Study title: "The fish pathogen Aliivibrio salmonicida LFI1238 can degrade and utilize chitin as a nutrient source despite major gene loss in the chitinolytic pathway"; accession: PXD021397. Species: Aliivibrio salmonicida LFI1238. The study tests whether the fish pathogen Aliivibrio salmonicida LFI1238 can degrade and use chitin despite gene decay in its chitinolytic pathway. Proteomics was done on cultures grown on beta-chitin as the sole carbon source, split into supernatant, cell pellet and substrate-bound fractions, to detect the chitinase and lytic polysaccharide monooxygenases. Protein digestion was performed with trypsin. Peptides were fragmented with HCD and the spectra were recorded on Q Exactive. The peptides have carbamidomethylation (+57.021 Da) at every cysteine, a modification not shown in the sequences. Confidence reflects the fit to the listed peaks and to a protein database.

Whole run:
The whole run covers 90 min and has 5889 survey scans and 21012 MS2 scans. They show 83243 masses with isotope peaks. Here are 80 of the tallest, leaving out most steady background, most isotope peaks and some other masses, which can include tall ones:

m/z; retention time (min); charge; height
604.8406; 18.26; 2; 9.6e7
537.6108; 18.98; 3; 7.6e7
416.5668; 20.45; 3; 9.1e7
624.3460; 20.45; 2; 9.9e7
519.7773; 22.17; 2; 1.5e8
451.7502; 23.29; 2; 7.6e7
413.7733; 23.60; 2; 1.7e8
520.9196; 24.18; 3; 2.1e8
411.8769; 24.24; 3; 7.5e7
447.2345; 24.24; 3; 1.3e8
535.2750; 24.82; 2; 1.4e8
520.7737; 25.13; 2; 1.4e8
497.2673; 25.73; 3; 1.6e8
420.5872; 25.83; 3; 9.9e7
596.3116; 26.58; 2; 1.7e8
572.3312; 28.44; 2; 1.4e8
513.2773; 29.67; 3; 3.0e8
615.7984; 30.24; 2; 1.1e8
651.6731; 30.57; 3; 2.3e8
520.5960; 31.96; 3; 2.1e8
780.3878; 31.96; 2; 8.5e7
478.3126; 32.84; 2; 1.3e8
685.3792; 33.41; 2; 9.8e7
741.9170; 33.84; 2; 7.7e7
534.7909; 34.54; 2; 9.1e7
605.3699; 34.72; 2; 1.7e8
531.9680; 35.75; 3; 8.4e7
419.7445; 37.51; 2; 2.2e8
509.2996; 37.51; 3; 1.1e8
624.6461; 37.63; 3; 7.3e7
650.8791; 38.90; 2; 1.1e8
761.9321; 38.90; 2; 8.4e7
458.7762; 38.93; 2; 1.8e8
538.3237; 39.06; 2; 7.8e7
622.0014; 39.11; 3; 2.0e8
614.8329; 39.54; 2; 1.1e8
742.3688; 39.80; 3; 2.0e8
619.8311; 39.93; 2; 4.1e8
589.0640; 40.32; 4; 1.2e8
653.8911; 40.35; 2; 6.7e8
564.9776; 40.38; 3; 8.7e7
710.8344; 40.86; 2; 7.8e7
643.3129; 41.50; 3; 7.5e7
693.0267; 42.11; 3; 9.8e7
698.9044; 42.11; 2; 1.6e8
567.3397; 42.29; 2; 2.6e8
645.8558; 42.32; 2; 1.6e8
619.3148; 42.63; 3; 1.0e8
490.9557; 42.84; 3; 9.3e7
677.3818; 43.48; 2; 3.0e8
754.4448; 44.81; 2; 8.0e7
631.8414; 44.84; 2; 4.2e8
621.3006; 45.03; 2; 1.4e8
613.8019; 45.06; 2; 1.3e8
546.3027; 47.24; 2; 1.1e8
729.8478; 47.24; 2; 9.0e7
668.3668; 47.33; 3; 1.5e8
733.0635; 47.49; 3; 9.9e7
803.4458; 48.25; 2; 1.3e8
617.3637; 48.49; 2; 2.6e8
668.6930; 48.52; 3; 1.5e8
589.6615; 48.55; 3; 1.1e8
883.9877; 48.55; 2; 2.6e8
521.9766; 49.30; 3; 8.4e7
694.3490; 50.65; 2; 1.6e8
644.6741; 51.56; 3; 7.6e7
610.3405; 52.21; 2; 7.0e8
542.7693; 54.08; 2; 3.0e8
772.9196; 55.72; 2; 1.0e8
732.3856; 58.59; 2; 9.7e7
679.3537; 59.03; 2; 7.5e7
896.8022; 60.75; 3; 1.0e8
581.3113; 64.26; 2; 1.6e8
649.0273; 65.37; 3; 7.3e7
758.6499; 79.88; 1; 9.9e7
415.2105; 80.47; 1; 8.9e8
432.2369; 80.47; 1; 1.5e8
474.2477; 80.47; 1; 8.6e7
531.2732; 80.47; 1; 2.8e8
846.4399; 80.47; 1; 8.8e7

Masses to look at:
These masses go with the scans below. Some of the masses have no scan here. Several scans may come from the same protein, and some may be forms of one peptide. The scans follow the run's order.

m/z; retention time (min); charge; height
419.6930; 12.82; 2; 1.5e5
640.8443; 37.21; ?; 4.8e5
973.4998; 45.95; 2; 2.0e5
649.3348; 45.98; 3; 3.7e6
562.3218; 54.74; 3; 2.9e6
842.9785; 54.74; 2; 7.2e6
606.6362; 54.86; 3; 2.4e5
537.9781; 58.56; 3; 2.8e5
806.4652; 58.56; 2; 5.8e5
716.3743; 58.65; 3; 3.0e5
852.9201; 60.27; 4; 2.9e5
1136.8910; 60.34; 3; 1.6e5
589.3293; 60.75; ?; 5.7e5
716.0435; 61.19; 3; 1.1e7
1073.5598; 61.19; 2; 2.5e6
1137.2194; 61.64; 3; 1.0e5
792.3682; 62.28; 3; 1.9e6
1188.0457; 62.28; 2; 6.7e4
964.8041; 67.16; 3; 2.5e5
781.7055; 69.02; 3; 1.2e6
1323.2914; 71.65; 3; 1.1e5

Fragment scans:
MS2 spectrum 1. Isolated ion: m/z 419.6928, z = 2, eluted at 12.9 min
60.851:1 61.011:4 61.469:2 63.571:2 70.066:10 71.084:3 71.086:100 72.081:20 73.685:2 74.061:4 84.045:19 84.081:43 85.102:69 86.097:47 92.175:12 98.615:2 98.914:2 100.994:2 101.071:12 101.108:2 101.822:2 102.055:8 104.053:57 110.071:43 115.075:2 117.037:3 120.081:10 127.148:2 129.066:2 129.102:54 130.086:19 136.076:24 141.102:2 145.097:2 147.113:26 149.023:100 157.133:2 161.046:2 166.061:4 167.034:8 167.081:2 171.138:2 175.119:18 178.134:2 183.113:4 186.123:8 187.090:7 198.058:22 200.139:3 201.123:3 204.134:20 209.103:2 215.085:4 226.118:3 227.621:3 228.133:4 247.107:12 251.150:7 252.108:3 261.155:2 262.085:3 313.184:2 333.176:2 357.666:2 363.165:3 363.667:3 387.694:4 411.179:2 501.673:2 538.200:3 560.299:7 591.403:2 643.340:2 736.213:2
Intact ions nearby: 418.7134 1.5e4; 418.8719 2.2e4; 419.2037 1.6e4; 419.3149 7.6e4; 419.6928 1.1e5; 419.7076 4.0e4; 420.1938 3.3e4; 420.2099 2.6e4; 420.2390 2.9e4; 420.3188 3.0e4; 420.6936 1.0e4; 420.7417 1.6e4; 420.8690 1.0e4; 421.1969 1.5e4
First choice: M(+15.99)MNLEGK [moderate]; alternatively MM(+15.99)NLEGK [very weak]
The peaks do not settle the modification site.
From: 3-oxoacyl-[acyl-carrier-protein] reductase (fabG, B6EJ00)
What each peak is, assuming the first: y1 at 147.113; y2 at 204.134; y3 at 333.176; y5 at 560.299; y1-H2O at 129.102; y1-NH3 at 130.086; y2-H2O at 186.123; b2-CH4SO at 215.085; parent-CH4SO++ at 387.694; parent-NH3++ at 411.179; Imm-E-H2O at 84.045; Imm-K-NH3 at 84.081; Imm-L/I at 86.097; Imm-K at 101.108; Imm-E at 102.055; Imm-M at 104.053

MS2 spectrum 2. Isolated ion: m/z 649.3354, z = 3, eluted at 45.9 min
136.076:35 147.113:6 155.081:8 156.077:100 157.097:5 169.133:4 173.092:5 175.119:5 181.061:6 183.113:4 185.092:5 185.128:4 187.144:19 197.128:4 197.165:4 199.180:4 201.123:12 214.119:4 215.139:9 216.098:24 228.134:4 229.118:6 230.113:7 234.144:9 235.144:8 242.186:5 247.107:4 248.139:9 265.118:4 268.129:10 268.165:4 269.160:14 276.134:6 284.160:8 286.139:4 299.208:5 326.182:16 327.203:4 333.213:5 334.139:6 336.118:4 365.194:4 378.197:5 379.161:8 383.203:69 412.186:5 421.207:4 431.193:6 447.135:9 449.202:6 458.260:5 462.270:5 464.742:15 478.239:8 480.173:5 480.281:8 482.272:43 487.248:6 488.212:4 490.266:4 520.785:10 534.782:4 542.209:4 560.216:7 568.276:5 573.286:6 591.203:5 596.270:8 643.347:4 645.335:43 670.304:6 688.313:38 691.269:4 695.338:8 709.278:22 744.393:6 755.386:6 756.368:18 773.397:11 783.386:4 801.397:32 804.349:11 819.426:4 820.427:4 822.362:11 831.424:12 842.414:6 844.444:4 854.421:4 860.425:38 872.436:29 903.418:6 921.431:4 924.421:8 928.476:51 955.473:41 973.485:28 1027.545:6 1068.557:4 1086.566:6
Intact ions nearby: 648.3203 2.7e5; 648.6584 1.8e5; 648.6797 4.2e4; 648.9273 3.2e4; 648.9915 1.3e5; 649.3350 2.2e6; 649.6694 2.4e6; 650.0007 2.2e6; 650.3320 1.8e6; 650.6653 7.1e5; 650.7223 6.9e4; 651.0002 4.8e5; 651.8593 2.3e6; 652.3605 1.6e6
First choice: KLTDDDIATLSQYVGGLH [very strong]
From: Cytochrome c (VSAL_I0229, B6EPL0)
What each peak is: y1 at 156.077; y2 at 269.160; y3 at 326.182; y4 at 383.203; y5 at 482.272; y6 at 645.335; y7 at 773.397; y8 at 860.425; b2 at 242.186; b4 at 458.260; b5 at 573.286; b6 at 688.313; b7 at 801.397; b8 at 872.436; b9 at 973.485; b9++ at 487.248; b10 at 1086.566; y4-H2O at 365.194; y7-NH3 at 756.368; y8-H2O at 842.414; b6-H2O at 670.304; b7-H2O at 783.386; b8-H2O at 854.421; b9-H2O at 955.473; b9-H2O++ at 478.239; b10-H2O at 1068.557; b10-H2O++ at 534.782; a8 at 844.444; AT-H2O internal at 155.081; VG internal at 157.097; AT internal at 173.092; LS-H2O internal at 183.113; IA internal at 185.128; LT-CO internal at 187.144; LT-H2O internal at 197.128; LS internal at 201.123; VGG internal at 214.119; LT internal at 215.139; SQ internal at 216.098; GGL internal at 228.134; DI internal at 229.118; VGGL internal at 327.203; SQY internal at 379.161; TDDD internal at 447.135; Imm-Y at 136.076
Another precursor seems to contribute: TQGSGYDLVVPSTYFVSK, charge 3, m/z 650.00; its peaks: y1 at 147.113; b2 at 230.113; y2 at 234.144; y3 at 333.213; y4 at 480.281; y5 at 643.347; b7 at 709.278; y6 at 744.393; b8 at 822.362; y7 at 831.424; b9 at 921.431; y8 at 928.476; y9 at 1027.545

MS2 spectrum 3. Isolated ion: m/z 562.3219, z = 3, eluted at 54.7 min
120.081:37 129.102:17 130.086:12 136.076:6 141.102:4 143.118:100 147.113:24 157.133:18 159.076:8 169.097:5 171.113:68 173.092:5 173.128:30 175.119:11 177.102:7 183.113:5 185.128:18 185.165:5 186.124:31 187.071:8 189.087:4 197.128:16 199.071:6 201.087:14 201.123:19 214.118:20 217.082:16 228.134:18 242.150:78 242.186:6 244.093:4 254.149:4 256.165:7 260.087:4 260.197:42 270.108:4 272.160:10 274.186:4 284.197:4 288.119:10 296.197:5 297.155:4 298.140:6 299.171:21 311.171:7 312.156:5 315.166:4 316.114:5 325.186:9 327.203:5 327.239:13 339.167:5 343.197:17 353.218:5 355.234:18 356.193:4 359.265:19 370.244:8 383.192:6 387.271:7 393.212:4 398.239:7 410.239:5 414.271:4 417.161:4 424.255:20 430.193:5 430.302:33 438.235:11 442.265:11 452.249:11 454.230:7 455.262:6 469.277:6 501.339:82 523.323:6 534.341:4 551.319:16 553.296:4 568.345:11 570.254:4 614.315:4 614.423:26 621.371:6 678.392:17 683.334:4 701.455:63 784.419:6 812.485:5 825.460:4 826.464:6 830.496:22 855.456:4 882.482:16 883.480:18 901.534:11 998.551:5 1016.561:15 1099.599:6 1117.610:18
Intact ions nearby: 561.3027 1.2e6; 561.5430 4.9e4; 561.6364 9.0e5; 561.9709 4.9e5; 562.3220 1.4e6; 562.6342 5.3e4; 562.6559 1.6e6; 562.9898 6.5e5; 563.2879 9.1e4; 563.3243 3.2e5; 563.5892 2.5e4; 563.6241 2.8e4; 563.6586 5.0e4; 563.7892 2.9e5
First choice: GLALNVTDAESIAAVLK [very strong]
From: 3-oxoacyl-[acyl-carrier-protein] reductase (fabG, B6EJ00)
What each peak is: y1 at 147.113; y2 at 260.197; y3 at 359.265; y4 at 430.302; y5 at 501.339; y6 at 614.423; y7 at 701.455; y8 at 830.496; y9 at 901.534; y10 at 1016.561; y11 at 1117.610; b2 at 171.113; b3 at 242.150; b4 at 355.234; b5 at 469.277; b6 at 568.345; b8 at 784.419; b9 at 855.456; y1-H2O at 129.102; y1-NH3 at 130.086; y2-H2O at 242.186; y8-H2O at 812.485; y9-H2O++ at 442.265; y10-H2O at 998.551; y11-H2O at 1099.599; b5-NH3 at 452.249; b6-NH3 at 551.319; a2 at 143.118; a4 at 327.239; LA-CO internal at 157.133; DA-CO internal at 159.076; AE-CO internal at 173.092; VT-CO internal at 173.128; VT-H2O internal at 183.113; LA internal at 185.128; NV-CO internal at 186.124; DA internal at 187.071; TD-CO internal at 189.087; TD-H2O internal at 199.071; AE internal at 201.087; VT internal at 201.123; NV internal at 214.118; TD internal at 217.082; LN internal at 228.134; SIA-H2O internal at 254.149; IAA internal at 256.165; TDA-H2O internal at 270.108; SIA internal at 272.160; AVL internal at 284.197; TDA internal at 288.119; NVT-H2O internal at 297.155; ALN internal at 299.171; NVT internal at 315.166; DAE internal at 316.114; LNV internal at 327.203; SIAA internal at 343.197; ALNV internal at 398.239; TDAE internal at 417.161; NVTD internal at 430.193
Another precursor seems to contribute: SGDQVTLVGFGSFIVR, charge 3, m/z 561.30; its peaks: y1 at 175.119; b3 at 260.087; y2 at 274.186; y3 at 387.271; y4 at 534.341; y5 at 621.371; y6 at 678.392; y7 at 825.460; y8 at 882.482

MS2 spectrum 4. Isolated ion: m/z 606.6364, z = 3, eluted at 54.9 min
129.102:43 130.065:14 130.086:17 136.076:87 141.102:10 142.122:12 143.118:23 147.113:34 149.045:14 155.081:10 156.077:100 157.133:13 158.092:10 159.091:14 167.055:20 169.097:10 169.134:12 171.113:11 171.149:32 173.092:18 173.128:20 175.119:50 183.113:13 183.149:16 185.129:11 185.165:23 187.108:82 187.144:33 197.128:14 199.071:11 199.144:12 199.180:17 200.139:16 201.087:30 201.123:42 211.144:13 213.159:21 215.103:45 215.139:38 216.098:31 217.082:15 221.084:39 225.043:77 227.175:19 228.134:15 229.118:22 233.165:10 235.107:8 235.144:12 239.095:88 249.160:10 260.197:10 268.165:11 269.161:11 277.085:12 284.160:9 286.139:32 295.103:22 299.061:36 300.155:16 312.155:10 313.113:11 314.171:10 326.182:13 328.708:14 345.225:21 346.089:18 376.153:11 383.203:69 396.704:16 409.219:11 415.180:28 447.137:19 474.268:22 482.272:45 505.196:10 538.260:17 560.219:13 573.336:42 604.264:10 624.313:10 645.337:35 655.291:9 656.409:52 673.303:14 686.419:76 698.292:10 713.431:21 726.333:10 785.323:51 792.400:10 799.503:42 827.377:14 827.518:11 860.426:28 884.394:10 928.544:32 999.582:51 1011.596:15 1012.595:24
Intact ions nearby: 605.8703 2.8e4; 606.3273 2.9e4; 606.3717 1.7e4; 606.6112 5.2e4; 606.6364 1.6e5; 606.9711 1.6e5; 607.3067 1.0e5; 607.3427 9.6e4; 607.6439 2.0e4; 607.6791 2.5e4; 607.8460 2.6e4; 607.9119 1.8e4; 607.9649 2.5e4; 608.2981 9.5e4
Against scan 2, this peptide measures about 128.10 Da lighter. The peaks in common include scan 2's y1, y2, y3, y4, y5, y6 and y8. Moved by the same mass: scan 2's b6 to 560.219 (b5 here), b7 to 673.303 (b6 here).
First choice: LTDDDIATLSQYVGGLH [very strong]
From: Cytochrome c (VSAL_I0229, B6EPL0)
What each peak is: y1 at 156.077; y2 at 269.161; y3 at 326.182; y4 at 383.203; y5 at 482.272; y6 at 645.337; y8 at 860.426; b2 at 215.139; b5 at 560.219; b6 at 673.303; b2-H2O at 197.128; b3-H2O at 312.155; b6-H2O at 655.291; b7-H2O at 726.333; b8-H2O at 827.377; a2 at 187.144; GGL internal at 228.134; DIA internal at 300.155; DDD internal at 346.089; DDIA internal at 415.180; TDDD internal at 447.137; Imm-Y at 136.076

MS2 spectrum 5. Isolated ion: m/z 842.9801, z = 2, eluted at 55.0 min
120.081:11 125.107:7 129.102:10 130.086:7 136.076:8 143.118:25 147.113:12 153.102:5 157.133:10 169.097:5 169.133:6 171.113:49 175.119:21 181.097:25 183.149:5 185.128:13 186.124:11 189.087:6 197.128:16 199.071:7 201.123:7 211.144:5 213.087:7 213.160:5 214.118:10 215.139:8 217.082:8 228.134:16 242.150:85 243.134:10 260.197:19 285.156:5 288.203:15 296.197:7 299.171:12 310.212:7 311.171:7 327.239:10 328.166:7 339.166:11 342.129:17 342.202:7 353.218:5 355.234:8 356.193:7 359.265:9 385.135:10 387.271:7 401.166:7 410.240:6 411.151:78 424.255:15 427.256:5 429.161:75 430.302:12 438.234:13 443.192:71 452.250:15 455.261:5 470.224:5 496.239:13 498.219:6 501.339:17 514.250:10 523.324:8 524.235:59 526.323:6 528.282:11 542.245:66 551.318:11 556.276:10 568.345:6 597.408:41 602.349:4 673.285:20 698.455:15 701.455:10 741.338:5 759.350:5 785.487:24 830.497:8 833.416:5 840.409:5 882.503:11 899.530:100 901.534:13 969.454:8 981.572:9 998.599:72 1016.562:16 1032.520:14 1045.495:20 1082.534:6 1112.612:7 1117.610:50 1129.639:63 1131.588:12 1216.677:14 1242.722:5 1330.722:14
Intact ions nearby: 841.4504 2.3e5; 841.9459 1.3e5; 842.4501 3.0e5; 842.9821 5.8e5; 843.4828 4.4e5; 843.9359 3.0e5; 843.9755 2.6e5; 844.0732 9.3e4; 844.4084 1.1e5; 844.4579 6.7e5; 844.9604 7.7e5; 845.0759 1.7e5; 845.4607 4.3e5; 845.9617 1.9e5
Same neutral mass as scan 3, at another charge and at about the same time. Recurring here: that scan's y3, y4, y5, y7, y8, y9, y10 and y11.
First choice: GLALNVTDAESIAAVLK [very strong]
From: 3-oxoacyl-[acyl-carrier-protein] reductase (fabG, B6EJ00)
What each peak is: y1 at 147.113; y2 at 260.197; y3 at 359.265; y4 at 430.302; y5 at 501.339; y7 at 701.455; y8 at 830.497; y9 at 901.534; y10 at 1016.562; y11 at 1117.610; y12 at 1216.677; y13 at 1330.722; b2 at 171.113; b3 at 242.150; b4 at 355.234; b6 at 568.345; y1-H2O at 129.102; y1-NH3 at 130.086; b2-H2O at 153.102; b5-NH3 at 452.250; b6-NH3 at 551.318; a2 at 143.118; a4 at 327.239; ALN internal at 299.171

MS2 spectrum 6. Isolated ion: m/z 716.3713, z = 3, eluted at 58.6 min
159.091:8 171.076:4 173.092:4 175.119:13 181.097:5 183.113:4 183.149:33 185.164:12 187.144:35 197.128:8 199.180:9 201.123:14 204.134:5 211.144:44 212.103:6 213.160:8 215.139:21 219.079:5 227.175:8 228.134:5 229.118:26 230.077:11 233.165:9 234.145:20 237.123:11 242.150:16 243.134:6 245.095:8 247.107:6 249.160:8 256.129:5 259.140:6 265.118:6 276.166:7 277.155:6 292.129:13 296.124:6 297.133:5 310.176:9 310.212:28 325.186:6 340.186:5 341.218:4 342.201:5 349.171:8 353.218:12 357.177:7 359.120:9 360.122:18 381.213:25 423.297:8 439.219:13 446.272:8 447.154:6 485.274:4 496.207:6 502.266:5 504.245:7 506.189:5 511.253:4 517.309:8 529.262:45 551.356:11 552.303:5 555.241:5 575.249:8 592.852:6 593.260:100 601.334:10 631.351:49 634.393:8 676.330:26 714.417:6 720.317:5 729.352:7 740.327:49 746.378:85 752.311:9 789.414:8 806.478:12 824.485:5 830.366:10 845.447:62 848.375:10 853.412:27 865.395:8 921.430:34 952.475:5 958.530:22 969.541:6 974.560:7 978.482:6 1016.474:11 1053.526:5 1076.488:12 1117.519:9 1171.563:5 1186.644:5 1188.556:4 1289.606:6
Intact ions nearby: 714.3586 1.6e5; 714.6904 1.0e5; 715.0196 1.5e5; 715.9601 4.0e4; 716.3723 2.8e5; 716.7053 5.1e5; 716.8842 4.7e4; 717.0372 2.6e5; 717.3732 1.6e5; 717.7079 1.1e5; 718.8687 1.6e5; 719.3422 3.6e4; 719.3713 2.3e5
First choice: TINDEFGAIDILVN(+0.98)NAGITR [very strong]
From: 3-oxoacyl-[acyl-carrier-protein] reductase (fabG, B6EJ00)
What each peak is: y1 at 175.119; y2 at 276.166; y4 at 446.272; y5 at 517.309; y6 at 631.351; y7 at 746.378; y8 at 845.447; y9 at 958.530; y11 at 1186.644; b2 at 215.139; b6 at 720.317; b8 at 848.375; b10 at 1076.488; y2-NH3 at 259.140; y7-NH3 at 729.352; b2-H2O at 197.128; b5-H2O at 555.241; b8-H2O at 830.366; b11-H2O at 1171.563; a2 at 187.144; GAI internal at 242.150; IDI internal at 342.201; GAID internal at 357.177; NDE internal at 359.120; NDEF internal at 506.189

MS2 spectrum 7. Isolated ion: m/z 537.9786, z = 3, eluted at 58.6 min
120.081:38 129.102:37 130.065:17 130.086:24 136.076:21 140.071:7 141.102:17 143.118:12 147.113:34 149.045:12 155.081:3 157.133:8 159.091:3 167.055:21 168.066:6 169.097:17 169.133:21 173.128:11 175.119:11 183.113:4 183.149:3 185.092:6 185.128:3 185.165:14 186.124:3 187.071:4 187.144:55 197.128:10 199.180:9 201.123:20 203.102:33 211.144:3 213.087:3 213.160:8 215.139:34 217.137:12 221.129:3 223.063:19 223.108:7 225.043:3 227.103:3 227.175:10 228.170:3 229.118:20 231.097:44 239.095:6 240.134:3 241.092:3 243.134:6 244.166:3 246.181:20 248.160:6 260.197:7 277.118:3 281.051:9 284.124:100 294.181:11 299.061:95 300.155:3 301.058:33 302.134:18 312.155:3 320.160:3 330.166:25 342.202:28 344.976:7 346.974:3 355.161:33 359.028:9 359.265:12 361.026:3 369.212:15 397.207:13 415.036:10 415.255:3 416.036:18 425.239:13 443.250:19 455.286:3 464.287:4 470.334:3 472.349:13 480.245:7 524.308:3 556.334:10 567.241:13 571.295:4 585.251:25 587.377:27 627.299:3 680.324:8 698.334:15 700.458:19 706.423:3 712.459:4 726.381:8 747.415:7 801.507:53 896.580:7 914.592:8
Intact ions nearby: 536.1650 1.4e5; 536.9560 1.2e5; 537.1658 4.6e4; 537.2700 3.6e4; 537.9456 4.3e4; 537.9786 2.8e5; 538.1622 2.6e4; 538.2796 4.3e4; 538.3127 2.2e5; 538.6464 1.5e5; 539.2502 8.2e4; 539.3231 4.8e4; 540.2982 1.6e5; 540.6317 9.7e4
First choice: TEAPADILTIDLLVK [very strong]
From: Acetyltransferase (VSAL_I0608, B6ENF2)
What each peak is: y1 at 147.113; y2 at 246.181; y3 at 359.265; y4 at 472.349; y5 at 587.377; y6 at 700.458; y7 at 801.507; y8 at 914.592; b2 at 231.097; b3 at 302.134; b6 at 585.251; b7 at 698.334; y1-H2O at 129.102; y1-NH3 at 130.086; y2-H2O at 228.170; y8-H2O at 896.580; b2-H2O at 213.087; b3-H2O at 284.124; b6-H2O at 567.241; b7-H2O at 680.324; a2 at 203.102; APA internal at 240.134; ADI internal at 300.155; TID-H2O internal at 312.155; TID internal at 330.166; DIL internal at 342.202; APAD internal at 355.161; PADI internal at 397.207; DILT internal at 443.250; IDLL internal at 455.286

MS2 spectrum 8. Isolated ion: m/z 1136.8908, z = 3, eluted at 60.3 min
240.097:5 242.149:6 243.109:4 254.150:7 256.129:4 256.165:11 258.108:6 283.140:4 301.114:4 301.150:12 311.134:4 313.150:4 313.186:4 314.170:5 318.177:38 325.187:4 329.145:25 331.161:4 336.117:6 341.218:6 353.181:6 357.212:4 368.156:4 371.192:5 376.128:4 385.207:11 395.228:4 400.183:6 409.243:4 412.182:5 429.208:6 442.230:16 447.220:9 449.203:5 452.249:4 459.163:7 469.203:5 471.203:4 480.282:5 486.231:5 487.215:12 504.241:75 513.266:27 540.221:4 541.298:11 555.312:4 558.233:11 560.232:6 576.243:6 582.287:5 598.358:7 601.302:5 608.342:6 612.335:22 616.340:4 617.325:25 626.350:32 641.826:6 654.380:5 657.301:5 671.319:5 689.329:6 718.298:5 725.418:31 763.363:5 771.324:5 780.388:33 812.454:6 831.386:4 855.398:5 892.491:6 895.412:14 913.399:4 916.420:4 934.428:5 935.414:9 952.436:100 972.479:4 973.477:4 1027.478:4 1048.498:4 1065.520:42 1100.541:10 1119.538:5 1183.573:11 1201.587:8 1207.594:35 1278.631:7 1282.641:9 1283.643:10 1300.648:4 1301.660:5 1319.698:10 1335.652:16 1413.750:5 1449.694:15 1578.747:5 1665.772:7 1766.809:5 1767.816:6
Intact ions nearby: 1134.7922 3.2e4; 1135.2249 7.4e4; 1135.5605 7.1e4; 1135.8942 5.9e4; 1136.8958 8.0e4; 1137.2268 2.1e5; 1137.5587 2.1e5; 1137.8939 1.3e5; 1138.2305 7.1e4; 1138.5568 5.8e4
First choice: AIAEQLVSCGATVIGTATSENGAAAIGDYLGENGK [very strong]
From: 3-oxoacyl-[acyl-carrier-protein] reductase (fabG, B6EJ00)
What each peak is: y3 at 318.177; y4 at 447.220; y5 at 504.241; y6 at 617.325; y7 at 780.388; y8 at 895.412; y9 at 952.436; y10 at 1065.520; y12 at 1207.594; y13 at 1278.631; y14 at 1335.652; y15 at 1449.694; y16 at 1578.747; y17 at 1665.772; y18 at 1766.809; b3 at 256.165; b4 at 385.207; b5 at 513.266; b6 at 626.350; b7 at 725.418; b8 at 812.454; b9 at 972.479; b11 at 1100.541; b12 at 1201.587; b13 at 1300.648; b14 at 1413.750; y3-NH3 at 301.150; y4-H2O at 429.208; y5-H2O at 486.231; y5-NH3 at 487.215; y7-NH3 at 763.363; y9-H2O at 934.428; y9-NH3 at 935.414; y10-NH3 at 1048.498; y11-NH3 at 1119.538; b6-H2O at 608.342; b12-H2O at 1183.573; b13-H2O at 1282.641; a4 at 357.212; a6 at 598.358; EQ-H2O internal at 240.097; QL internal at 242.149; NGA internal at 243.109; EQ internal at 258.108; ENG internal at 301.114; AEQ-H2O internal at 311.134; AAIG internal at 313.186; IAE internal at 314.170; AEQ internal at 329.145; GTAT internal at 331.161; GDY internal at 336.117; QLV internal at 341.218; EQL-H2O internal at 353.181; EQL internal at 371.192; SCGA internal at 376.128; IAEQ internal at 442.230; IGDY internal at 449.203; b9 13C at 973.477; b13-H2O 13C at 1283.643; b13 13C at 1301.660; y18 13C at 1767.816

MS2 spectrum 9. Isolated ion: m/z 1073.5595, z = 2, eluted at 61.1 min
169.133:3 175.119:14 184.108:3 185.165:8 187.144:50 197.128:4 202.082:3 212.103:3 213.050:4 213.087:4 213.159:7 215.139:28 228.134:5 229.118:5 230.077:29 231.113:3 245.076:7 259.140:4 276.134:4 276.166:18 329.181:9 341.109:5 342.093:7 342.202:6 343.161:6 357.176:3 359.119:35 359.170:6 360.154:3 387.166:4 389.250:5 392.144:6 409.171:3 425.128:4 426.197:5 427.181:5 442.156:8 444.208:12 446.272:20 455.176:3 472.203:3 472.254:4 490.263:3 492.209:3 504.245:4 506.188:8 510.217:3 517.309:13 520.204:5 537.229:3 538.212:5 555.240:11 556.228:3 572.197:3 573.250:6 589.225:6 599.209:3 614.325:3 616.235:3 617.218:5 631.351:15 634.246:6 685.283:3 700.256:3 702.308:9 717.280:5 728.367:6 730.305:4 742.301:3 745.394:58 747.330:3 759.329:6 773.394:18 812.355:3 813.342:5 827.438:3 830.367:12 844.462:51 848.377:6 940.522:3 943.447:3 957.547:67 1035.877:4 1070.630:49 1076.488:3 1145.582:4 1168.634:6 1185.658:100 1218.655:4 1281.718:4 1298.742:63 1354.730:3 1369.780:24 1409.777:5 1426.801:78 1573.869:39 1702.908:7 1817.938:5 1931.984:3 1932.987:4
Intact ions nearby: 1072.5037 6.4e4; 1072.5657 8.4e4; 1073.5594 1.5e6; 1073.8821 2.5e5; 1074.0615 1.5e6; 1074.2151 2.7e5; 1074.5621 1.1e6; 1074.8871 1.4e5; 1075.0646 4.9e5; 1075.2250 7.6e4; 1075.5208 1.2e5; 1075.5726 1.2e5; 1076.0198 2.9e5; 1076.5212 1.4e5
Relative to scan 6, the neutral mass is about 0.99 Da lighter. Shared peaks include scan 6's b2, b8, b10, y1, y2, y4, y5 and y6. Shifted by that mass: that scan's y7 to 745.394, y8 to 844.462, y9 to 957.547, y11 to 1185.658.
First choice: TINDEFGAIDILVNNAGITR [very strong]
From: 3-oxoacyl-[acyl-carrier-protein] reductase (fabG, B6EJ00)
What each peak is: y1 at 175.119; y2 at 276.166; y3 at 389.250; y4 at 446.272; y5 at 517.309; y6 at 631.351; y7 at 745.394; y8 at 844.462; y9 at 957.547; y10 at 1070.630; y11 at 1185.658; y12 at 1298.742; y13 at 1369.780; y14 at 1426.801; y15 at 1573.869; y16 at 1702.908; y17 at 1817.938; y18 at 1931.984; b2 at 215.139; b3 at 329.181; b4 at 444.208; b5 at 573.250; b8 at 848.377; b10 at 1076.488; y2-NH3 at 259.140; y6-NH3 at 614.325; y7-NH3 at 728.367; y8-NH3 at 827.438; y9-NH3 at 940.522; y11-NH3 at 1168.634; y12-NH3 at 1281.718; y14-NH3 at 1409.777; b2-H2O at 197.128; b4-H2O at 426.197; b4-NH3 at 427.181; b5-H2O at 555.240; b5-NH3 at 556.228; b6-H2O at 702.308; b7-H2O at 759.329; b8-H2O at 830.367; b9-H2O at 943.447; a2 at 187.144; LV-CO internal at 185.165; ND-CO internal at 202.082; LV internal at 213.159; IN internal at 228.134; ID internal at 229.118; ND internal at 230.077; DE internal at 245.076; FGA internal at 276.134; NDE-H2O internal at 341.109; IDI internal at 342.202; IND internal at 343.161; GAID internal at 357.176; NDE internal at 359.119; DEF internal at 392.144; INDE internal at 472.203; NDEF internal at 506.188; y18 13C at 1932.987

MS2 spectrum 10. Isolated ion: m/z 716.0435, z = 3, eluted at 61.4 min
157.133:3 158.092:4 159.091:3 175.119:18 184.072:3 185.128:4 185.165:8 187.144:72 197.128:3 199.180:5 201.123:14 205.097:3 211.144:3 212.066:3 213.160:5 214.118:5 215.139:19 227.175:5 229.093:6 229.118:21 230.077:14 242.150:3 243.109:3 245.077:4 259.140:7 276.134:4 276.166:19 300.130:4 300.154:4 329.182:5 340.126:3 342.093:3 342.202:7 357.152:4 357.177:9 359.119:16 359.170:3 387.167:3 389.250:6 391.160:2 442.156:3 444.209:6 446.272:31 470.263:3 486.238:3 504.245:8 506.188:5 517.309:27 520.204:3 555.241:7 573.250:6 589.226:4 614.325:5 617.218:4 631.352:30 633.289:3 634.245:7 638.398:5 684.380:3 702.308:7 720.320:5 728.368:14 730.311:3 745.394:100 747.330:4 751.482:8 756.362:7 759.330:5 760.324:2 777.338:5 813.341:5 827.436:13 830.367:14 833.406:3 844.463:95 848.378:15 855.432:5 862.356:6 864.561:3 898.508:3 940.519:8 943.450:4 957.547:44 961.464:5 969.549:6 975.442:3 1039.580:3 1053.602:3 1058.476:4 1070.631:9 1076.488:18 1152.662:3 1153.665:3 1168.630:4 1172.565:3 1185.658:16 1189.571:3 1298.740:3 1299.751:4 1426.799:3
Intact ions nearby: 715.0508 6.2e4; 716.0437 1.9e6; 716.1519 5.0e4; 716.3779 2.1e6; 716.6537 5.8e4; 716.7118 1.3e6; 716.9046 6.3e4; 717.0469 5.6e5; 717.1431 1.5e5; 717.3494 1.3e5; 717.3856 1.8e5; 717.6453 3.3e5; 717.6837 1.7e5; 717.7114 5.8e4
The same neutral mass as scan 9, at another charge and at about the same time. Recurring here: that scan's y6, y7, y8, y9, y10, y11, y12 and y14.
First choice: TINDEFGAIDILVNNAGITR [very strong]
From: 3-oxoacyl-[acyl-carrier-protein] reductase (fabG, B6EJ00)
What each peak is: y1 at 175.119; y2 at 276.166; y3 at 389.250; y4 at 446.272; y5 at 517.309; y6 at 631.352; y7 at 745.394; y8 at 844.463; y9 at 957.547; y10 at 1070.631; y11 at 1185.658; y12 at 1298.740; y14 at 1426.799; b2 at 215.139; b3 at 329.182; b4 at 444.209; b5 at 573.250; b6 at 720.320; b7 at 777.338; b8 at 848.378; b9 at 961.464; b10 at 1076.488; b11 at 1189.571; y1-NH3 at 158.092; y2-NH3 at 259.140; y6-NH3 at 614.325; y7-NH3 at 728.368; y8-NH3 at 827.436; y9-NH3 at 940.519; y10-NH3 at 1053.602; y11-NH3 at 1168.630; b2-H2O at 197.128; b5-H2O at 555.241; b6-H2O at 702.308; b7-H2O at 759.330; b8-H2O at 830.367; b9-H2O at 943.450; b10-H2O at 1058.476; a2 at 187.144; AI-CO internal at 157.133; AI internal at 185.128; LV-CO internal at 185.165; IL-CO internal at 199.180; ID-CO internal at 201.123; FG internal at 205.097; LV internal at 213.160; VN internal at 214.118; IL internal at 227.175; NN internal at 229.093; ID internal at 229.118; ND internal at 230.077; GAI internal at 242.150; NAG internal at 243.109; DE internal at 245.077; FGA internal at 276.134; NNA internal at 300.130; AID internal at 300.154; IDI internal at 342.202; NNAG internal at 357.152; GAID internal at 357.177; NDE internal at 359.119; NDEF internal at 506.188; y12 13C at 1299.751

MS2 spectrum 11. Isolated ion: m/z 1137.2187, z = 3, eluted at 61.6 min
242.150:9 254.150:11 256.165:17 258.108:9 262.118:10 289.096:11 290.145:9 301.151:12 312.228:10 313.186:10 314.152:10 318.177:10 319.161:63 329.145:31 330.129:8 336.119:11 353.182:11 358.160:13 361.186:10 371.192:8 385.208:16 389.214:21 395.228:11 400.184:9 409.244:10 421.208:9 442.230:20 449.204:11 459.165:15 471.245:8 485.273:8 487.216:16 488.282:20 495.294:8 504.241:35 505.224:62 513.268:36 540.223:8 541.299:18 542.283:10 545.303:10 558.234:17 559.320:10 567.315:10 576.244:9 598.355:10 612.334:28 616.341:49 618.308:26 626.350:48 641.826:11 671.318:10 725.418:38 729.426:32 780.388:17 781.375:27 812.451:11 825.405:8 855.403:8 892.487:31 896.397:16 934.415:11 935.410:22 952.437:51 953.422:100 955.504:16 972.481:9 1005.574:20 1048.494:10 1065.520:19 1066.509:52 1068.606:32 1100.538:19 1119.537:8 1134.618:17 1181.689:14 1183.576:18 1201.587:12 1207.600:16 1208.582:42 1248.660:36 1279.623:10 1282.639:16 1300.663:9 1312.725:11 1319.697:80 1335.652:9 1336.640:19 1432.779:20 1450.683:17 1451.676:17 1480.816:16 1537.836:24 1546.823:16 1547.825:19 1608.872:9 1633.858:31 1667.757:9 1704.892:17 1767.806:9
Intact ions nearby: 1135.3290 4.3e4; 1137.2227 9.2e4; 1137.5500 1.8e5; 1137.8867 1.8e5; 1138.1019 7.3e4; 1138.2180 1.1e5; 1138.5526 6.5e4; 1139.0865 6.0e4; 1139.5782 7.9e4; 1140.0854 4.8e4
Relative to scan 8, this peptide measures about 0.98 Da heavier. Shared peaks include scan 8's b5, b6, b7, b8, b9, b11, b12 and b13. Moved by the same mass: scan 8's y3 to 319.161, y5 to 505.224, y6 to 618.308, y7 to 781.375, y8 to 896.397.
First choice: AIAEQLVSCGATVIGTATSENGAAAIGDYLGEN(+0.98)GK [strong]
From: 3-oxoacyl-[acyl-carrier-protein] reductase (fabG, B6EJ00)
What each peak is: y3 at 319.161; y5 at 505.224; y6 at 618.308; y7 at 781.375; y8 at 896.397; y9 at 953.422; y10 at 1066.509; y12 at 1208.582; y13 at 1279.623; y14 at 1336.640; y15 at 1450.683; y18 at 1767.806; b3 at 256.165; b4 at 385.208; b5 at 513.268; b6 at 626.350; b7 at 725.418; b8 at 812.451; b9 at 972.481; b11 at 1100.538; b12 at 1201.587; b13 at 1300.663; y3-H2O at 301.151; y5-H2O at 487.216; y9-H2O at 935.410; y10-H2O at 1048.494; y11-H2O at 1119.537; b12-H2O at 1183.576; b13-H2O at 1282.639; a5 at 485.273; a6 at 598.355; AIG internal at 242.150; CGA internal at 289.096; AAIG internal at 313.186; AEQ internal at 329.145; GDY internal at 336.119; EQL-H2O internal at 353.182; EQL internal at 371.192; IAEQ internal at 442.230; IGDY internal at 449.204; y15 13C at 1451.676

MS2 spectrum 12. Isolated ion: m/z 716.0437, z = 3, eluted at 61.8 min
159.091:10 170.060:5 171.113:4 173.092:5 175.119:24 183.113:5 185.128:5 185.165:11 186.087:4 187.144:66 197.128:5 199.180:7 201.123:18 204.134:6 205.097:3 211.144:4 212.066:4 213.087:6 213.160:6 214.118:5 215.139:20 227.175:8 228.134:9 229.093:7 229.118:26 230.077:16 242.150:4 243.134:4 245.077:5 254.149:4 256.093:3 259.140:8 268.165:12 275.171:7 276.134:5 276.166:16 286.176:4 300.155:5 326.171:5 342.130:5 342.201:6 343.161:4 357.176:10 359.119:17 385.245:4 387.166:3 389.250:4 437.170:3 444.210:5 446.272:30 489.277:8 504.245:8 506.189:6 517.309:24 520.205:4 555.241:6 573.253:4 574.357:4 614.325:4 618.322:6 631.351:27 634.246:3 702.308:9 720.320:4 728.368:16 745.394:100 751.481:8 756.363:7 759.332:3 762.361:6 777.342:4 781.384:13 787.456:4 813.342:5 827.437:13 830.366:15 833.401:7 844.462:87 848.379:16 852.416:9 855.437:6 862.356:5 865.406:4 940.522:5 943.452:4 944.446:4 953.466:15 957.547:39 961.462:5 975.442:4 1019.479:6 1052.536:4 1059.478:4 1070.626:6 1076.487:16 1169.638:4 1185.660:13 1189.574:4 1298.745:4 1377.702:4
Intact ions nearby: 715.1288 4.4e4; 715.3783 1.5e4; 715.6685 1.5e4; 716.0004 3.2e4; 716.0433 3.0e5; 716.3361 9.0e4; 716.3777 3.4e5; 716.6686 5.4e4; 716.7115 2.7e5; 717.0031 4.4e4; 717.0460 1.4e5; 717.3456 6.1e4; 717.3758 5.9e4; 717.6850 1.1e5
Same precursor as scan 10 and at about the same time. The peaks in common include that scan's y5, y6, y7, y8, y9, y10, y11 and y12.
First choice: TINDEFGAIDILVNNAGITR [very strong]
From: 3-oxoacyl-[acyl-carrier-protein] reductase (fabG, B6EJ00)
What each peak is: y1 at 175.119; y2 at 276.166; y3 at 389.250; y4 at 446.272; y5 at 517.309; y6 at 631.351; y7 at 745.394; y8 at 844.462; y9 at 957.547; y10 at 1070.626; y11 at 1185.660; y12 at 1298.745; b2 at 215.139; b4 at 444.210; b5 at 573.253; b6 at 720.320; b7 at 777.342; b8 at 848.379; b9 at 961.462; b10 at 1076.487; b11 at 1189.574; y2-NH3 at 259.140; y6-NH3 at 614.325; y7-NH3 at 728.368; y8-NH3 at 827.437; y9-NH3 at 940.522; b2-H2O at 197.128; b5-H2O at 555.241; b6-H2O at 702.308; b7-H2O at 759.332; b8-H2O at 830.366; b9-H2O at 943.452; a2 at 187.144; GI internal at 171.113; AI internal at 185.128; LV-CO internal at 185.165; NA internal at 186.087; IL-CO internal at 199.180; ID-CO internal at 201.123; FG internal at 205.097; LV internal at 213.160; VN internal at 214.118; IL internal at 227.175; IN internal at 228.134; NN internal at 229.093; ID internal at 229.118; ND internal at 230.077; GAI internal at 242.150; DE internal at 245.077; FGA internal at 276.134; AID internal at 300.155; IDI internal at 342.201; IND internal at 343.161; GAID internal at 357.176; NDE internal at 359.119; NDEF internal at 506.189
Another precursor seems to contribute: ATIVADSIPDLVTAYESLNR, charge 3, m/z 716.71; its peaks: b2 at 173.092; b3 at 286.176; b4 at 385.245; y4 at 489.277; y5 at 618.322; y6 at 781.384; y7 at 852.416; y8 at 953.466; y9 at 1052.536; y12 at 1377.702

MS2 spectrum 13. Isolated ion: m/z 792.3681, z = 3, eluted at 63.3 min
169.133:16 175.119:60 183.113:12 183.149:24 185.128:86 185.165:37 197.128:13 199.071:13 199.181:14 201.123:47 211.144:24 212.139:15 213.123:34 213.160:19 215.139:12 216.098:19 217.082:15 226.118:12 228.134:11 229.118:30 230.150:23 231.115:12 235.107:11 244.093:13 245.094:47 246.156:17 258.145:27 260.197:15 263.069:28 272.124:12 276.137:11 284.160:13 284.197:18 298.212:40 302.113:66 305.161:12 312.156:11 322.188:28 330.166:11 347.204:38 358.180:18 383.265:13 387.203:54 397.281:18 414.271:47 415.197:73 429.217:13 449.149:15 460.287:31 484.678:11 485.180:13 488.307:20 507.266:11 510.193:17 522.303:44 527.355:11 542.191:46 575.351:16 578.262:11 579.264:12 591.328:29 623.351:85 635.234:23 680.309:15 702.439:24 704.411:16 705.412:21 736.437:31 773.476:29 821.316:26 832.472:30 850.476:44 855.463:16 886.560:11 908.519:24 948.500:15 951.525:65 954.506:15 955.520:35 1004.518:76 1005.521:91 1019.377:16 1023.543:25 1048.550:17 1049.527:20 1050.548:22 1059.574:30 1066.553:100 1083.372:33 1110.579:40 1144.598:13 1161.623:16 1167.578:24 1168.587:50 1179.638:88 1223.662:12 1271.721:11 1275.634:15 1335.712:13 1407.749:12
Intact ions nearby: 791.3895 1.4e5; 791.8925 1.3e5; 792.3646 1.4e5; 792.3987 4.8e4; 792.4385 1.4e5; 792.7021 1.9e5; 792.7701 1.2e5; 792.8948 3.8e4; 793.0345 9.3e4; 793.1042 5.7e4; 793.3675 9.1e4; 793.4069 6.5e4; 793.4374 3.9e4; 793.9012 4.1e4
First choice: M(+15.99)KDDEWM(+15.99)DILDTNLTSIFR [very strong]
From: 3-oxoacyl-[acyl-carrier-protein] reductase (fabG, B6EJ00)
What each peak is: y1 at 175.119; y2 at 322.188; y4 at 522.303; y5 at 623.351; y6 at 736.437; y7 at 850.476; y8 at 951.525; y9 at 1066.553; y10 at 1179.638; y12 at 1407.749; b2 at 276.137; b5 at 635.234; b6 at 821.316; b7++ at 484.678; b8 at 1083.372; b8++ at 542.191; y2-NH3 at 305.161; y7-H2O at 832.472; y9-H2O at 1048.550; y9-NH3 at 1049.527; y10-H2O at 1161.623; b2-CH4SO at 212.139; b8-CH4SO at 1019.377; LDT-H2O internal at 312.156; LDT internal at 330.166; WM(+15.99)D internal at 449.149; b7++ 13C at 485.180

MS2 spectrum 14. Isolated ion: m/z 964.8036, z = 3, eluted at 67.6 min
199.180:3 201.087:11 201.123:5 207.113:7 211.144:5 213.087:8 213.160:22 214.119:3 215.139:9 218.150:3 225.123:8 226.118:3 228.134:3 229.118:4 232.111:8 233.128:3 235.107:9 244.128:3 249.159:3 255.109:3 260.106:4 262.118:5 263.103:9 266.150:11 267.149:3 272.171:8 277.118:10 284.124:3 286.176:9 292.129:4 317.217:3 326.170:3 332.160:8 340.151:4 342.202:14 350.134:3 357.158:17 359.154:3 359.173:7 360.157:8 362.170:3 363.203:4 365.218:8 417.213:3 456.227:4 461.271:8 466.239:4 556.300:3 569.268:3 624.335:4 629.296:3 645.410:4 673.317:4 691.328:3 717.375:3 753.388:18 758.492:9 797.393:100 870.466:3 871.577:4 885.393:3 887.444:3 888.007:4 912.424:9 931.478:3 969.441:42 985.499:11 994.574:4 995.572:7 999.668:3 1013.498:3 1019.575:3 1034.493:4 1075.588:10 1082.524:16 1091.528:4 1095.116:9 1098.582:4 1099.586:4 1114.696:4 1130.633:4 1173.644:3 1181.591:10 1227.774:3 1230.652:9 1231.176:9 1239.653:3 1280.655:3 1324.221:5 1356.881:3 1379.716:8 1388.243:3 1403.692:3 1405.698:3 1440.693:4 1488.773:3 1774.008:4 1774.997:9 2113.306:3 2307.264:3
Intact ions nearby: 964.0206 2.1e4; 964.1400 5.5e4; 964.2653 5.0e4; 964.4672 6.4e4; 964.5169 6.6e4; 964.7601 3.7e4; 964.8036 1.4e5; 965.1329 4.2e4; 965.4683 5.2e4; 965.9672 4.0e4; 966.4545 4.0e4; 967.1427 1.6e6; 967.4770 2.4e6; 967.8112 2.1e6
First choice: EAFETLTELGYPVCVVLGDPAYYQR isolated at M+2 [very strong]
From: Acetyltransferase (VSAL_I0608, B6ENF2)
What each peak is: y3 at 466.239; y4 at 629.296; y6 at 797.393; y7 at 912.424; y8 at 969.441; y9 at 1082.524; y10 at 1181.591; y11 at 1280.655; y12 at 1440.693; y17++ at 985.499; b2 at 201.087; b6 at 691.328; b9 at 1034.493; b10 at 1091.528; b6-H2O at 673.317; DPA internal at 284.124; PAY internal at 332.160; PVC internal at 357.158; VCV internal at 359.173; GYPV internal at 417.213; PVCV internal at 456.227

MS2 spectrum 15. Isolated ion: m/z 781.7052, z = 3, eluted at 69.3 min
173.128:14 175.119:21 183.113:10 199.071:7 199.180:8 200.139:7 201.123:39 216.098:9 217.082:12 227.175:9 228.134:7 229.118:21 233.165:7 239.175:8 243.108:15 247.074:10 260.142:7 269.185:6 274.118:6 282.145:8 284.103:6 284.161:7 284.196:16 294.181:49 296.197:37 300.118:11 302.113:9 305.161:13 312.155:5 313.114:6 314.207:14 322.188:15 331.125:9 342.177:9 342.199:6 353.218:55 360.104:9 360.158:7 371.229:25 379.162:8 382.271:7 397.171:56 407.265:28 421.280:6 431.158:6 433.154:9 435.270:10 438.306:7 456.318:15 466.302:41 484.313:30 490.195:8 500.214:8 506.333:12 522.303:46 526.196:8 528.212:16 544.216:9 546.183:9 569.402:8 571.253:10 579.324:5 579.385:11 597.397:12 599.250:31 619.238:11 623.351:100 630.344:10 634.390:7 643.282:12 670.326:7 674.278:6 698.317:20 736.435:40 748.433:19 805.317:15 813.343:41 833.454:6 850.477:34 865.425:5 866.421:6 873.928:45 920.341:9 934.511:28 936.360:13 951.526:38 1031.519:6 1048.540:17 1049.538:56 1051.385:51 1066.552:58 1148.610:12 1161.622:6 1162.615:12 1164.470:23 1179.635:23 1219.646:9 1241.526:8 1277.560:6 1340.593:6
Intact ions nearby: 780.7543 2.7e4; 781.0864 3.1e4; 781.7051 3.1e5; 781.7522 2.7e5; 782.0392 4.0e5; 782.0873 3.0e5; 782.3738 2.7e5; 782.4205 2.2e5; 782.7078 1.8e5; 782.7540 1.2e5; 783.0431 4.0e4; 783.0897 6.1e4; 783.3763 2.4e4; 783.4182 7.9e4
Against scan 13, the neutral mass is about 31.99 Da lighter. Shared peaks include that scan's y2, y4, y5, y6, y7, y8, y9 and y10. Shifted by that mass, divided by the ion's charge: that scan's b8 to 1051.385, b8++ to 526.196.
First choice: MKDDEWMDILDTNLTSIFR [very strong]
From: 3-oxoacyl-[acyl-carrier-protein] reductase (fabG, B6EJ00)
What each peak is: y1 at 175.119; y2 at 322.188; y3 at 435.270; y4 at 522.303; y5 at 623.351; y6 at 736.435; y7 at 850.477; y8 at 951.526; y9 at 1066.552; y10 at 1179.635; b2 at 260.142; b4 at 490.195; b5 at 619.238; b6 at 805.317; b7 at 936.360; b8 at 1051.385; b8++ at 526.196; b9 at 1164.470; b10 at 1277.560; y2-NH3 at 305.161; y7-NH3 at 833.454; y9-H2O at 1048.540; y10-H2O at 1161.622; y10-NH3 at 1162.615; DTN-H2O internal at 313.114; DTN internal at 331.125; DIL internal at 342.199; DDE internal at 360.104; MDI internal at 360.158; DEW internal at 431.158; WMD internal at 433.154; DDEW internal at 546.183
Another precursor seems to contribute: ISLLGIPPSDMAVDWNQVIFK, charge 3, m/z 781.75; its peaks: b2 at 201.123; y2 at 294.181; b3 at 314.207; y3 at 407.265; b5 at 484.313; y4 at 506.333; b6 at 597.397; y5 at 634.390; y6 at 748.433; y7 at 934.511; y8 at 1049.538; y9 at 1148.610; y10 at 1219.646

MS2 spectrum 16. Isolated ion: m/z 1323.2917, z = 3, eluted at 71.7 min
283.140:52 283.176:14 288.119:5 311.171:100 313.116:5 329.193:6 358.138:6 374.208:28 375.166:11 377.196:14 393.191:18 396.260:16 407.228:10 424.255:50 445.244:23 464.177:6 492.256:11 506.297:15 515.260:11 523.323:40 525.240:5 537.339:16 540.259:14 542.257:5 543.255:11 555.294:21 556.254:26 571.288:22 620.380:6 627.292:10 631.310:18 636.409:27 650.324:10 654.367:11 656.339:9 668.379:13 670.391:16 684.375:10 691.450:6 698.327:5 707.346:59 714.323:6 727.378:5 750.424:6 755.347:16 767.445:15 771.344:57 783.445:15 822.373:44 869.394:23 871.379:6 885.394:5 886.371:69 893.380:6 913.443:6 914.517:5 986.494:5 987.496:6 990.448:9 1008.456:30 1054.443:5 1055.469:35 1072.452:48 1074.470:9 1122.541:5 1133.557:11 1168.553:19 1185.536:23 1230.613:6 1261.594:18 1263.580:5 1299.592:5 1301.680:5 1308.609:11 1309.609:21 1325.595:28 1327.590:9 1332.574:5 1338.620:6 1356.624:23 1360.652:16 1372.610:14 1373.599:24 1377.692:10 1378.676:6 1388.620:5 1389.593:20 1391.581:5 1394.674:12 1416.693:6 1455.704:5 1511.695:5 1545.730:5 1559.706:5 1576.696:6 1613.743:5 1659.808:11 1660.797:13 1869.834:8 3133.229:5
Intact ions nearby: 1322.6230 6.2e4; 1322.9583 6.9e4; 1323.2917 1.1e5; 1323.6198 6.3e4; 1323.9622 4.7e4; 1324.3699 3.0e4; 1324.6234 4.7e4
First choice: no reliable match

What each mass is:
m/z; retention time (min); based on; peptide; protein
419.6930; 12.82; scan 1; M(+15.99)MNLEGK (site uncertain); fabG
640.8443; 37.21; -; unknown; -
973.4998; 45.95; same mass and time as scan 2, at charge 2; KLTDDDIATLSQYVGGLH; Cytochrome c (B6EPL0)
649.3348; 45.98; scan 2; KLTDDDIATLSQYVGGLH; Cytochrome c (B6EPL0)
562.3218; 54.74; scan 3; GLALNVTDAESIAAVLK; fabG
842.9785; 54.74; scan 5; GLALNVTDAESIAAVLK; fabG
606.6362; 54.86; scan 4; LTDDDIATLSQYVGGLH; Cytochrome c (B6EPL0)
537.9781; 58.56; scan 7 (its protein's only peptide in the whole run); TEAPADILTIDLLVK; Acetyltransferase (B6ENF2) (rests on one peptide)
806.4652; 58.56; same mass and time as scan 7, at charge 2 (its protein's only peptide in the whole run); TEAPADILTIDLLVK; Acetyltransferase (B6ENF2) (rests on one peptide)
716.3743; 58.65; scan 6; TINDEFGAIDILVN(+0.98)NAGITR; fabG
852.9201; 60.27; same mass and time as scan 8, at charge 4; AIAEQLVSCGATVIGTATSENGAAAIGDYLGENGK; fabG
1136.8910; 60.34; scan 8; AIAEQLVSCGATVIGTATSENGAAAIGDYLGENGK; fabG
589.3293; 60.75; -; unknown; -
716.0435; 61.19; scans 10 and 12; TINDEFGAIDILVNNAGITR; fabG
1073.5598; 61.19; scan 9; TINDEFGAIDILVNNAGITR; fabG
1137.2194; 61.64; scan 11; AIAEQLVSCGATVIGTATSENGAAAIGDYLGEN(+0.98)GK; fabG
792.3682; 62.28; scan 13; M(+15.99)KDDEWM(+15.99)DILDTNLTSIFR; fabG
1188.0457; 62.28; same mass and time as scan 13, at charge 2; M(+15.99)KDDEWM(+15.99)DILDTNLTSIFR; fabG
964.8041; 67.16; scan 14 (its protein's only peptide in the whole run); EAFETLTELGYPVCVVLGDPAYYQR isolated at M+2; Acetyltransferase (B6ENF2) (rests on one peptide)
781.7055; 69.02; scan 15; MKDDEWMDILDTNLTSIFR; fabG
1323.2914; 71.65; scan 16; unknown; -

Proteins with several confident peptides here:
- Scans 1, 3, 5, 6, 8, 9, 10, 11, 12, 13 and 15: 5 peptides of 3-oxoacyl-[acyl-carrier-protein] reductase (fabG, B6EJ00). These scans cover residues 1-7, 21-92 and 99-117 of its 245 residues.
- Scans 2 and 4: 2 peptides of Cytochrome c (VSAL_I0229, B6EPL0). These scans cover residues 188-205 of its 205 residues.
- Scans 7 and 14: 2 peptides of Acetyltransferase (VSAL_I0608, B6ENF2). These scans cover residues 5-19 and 95-119 of its 167 residues.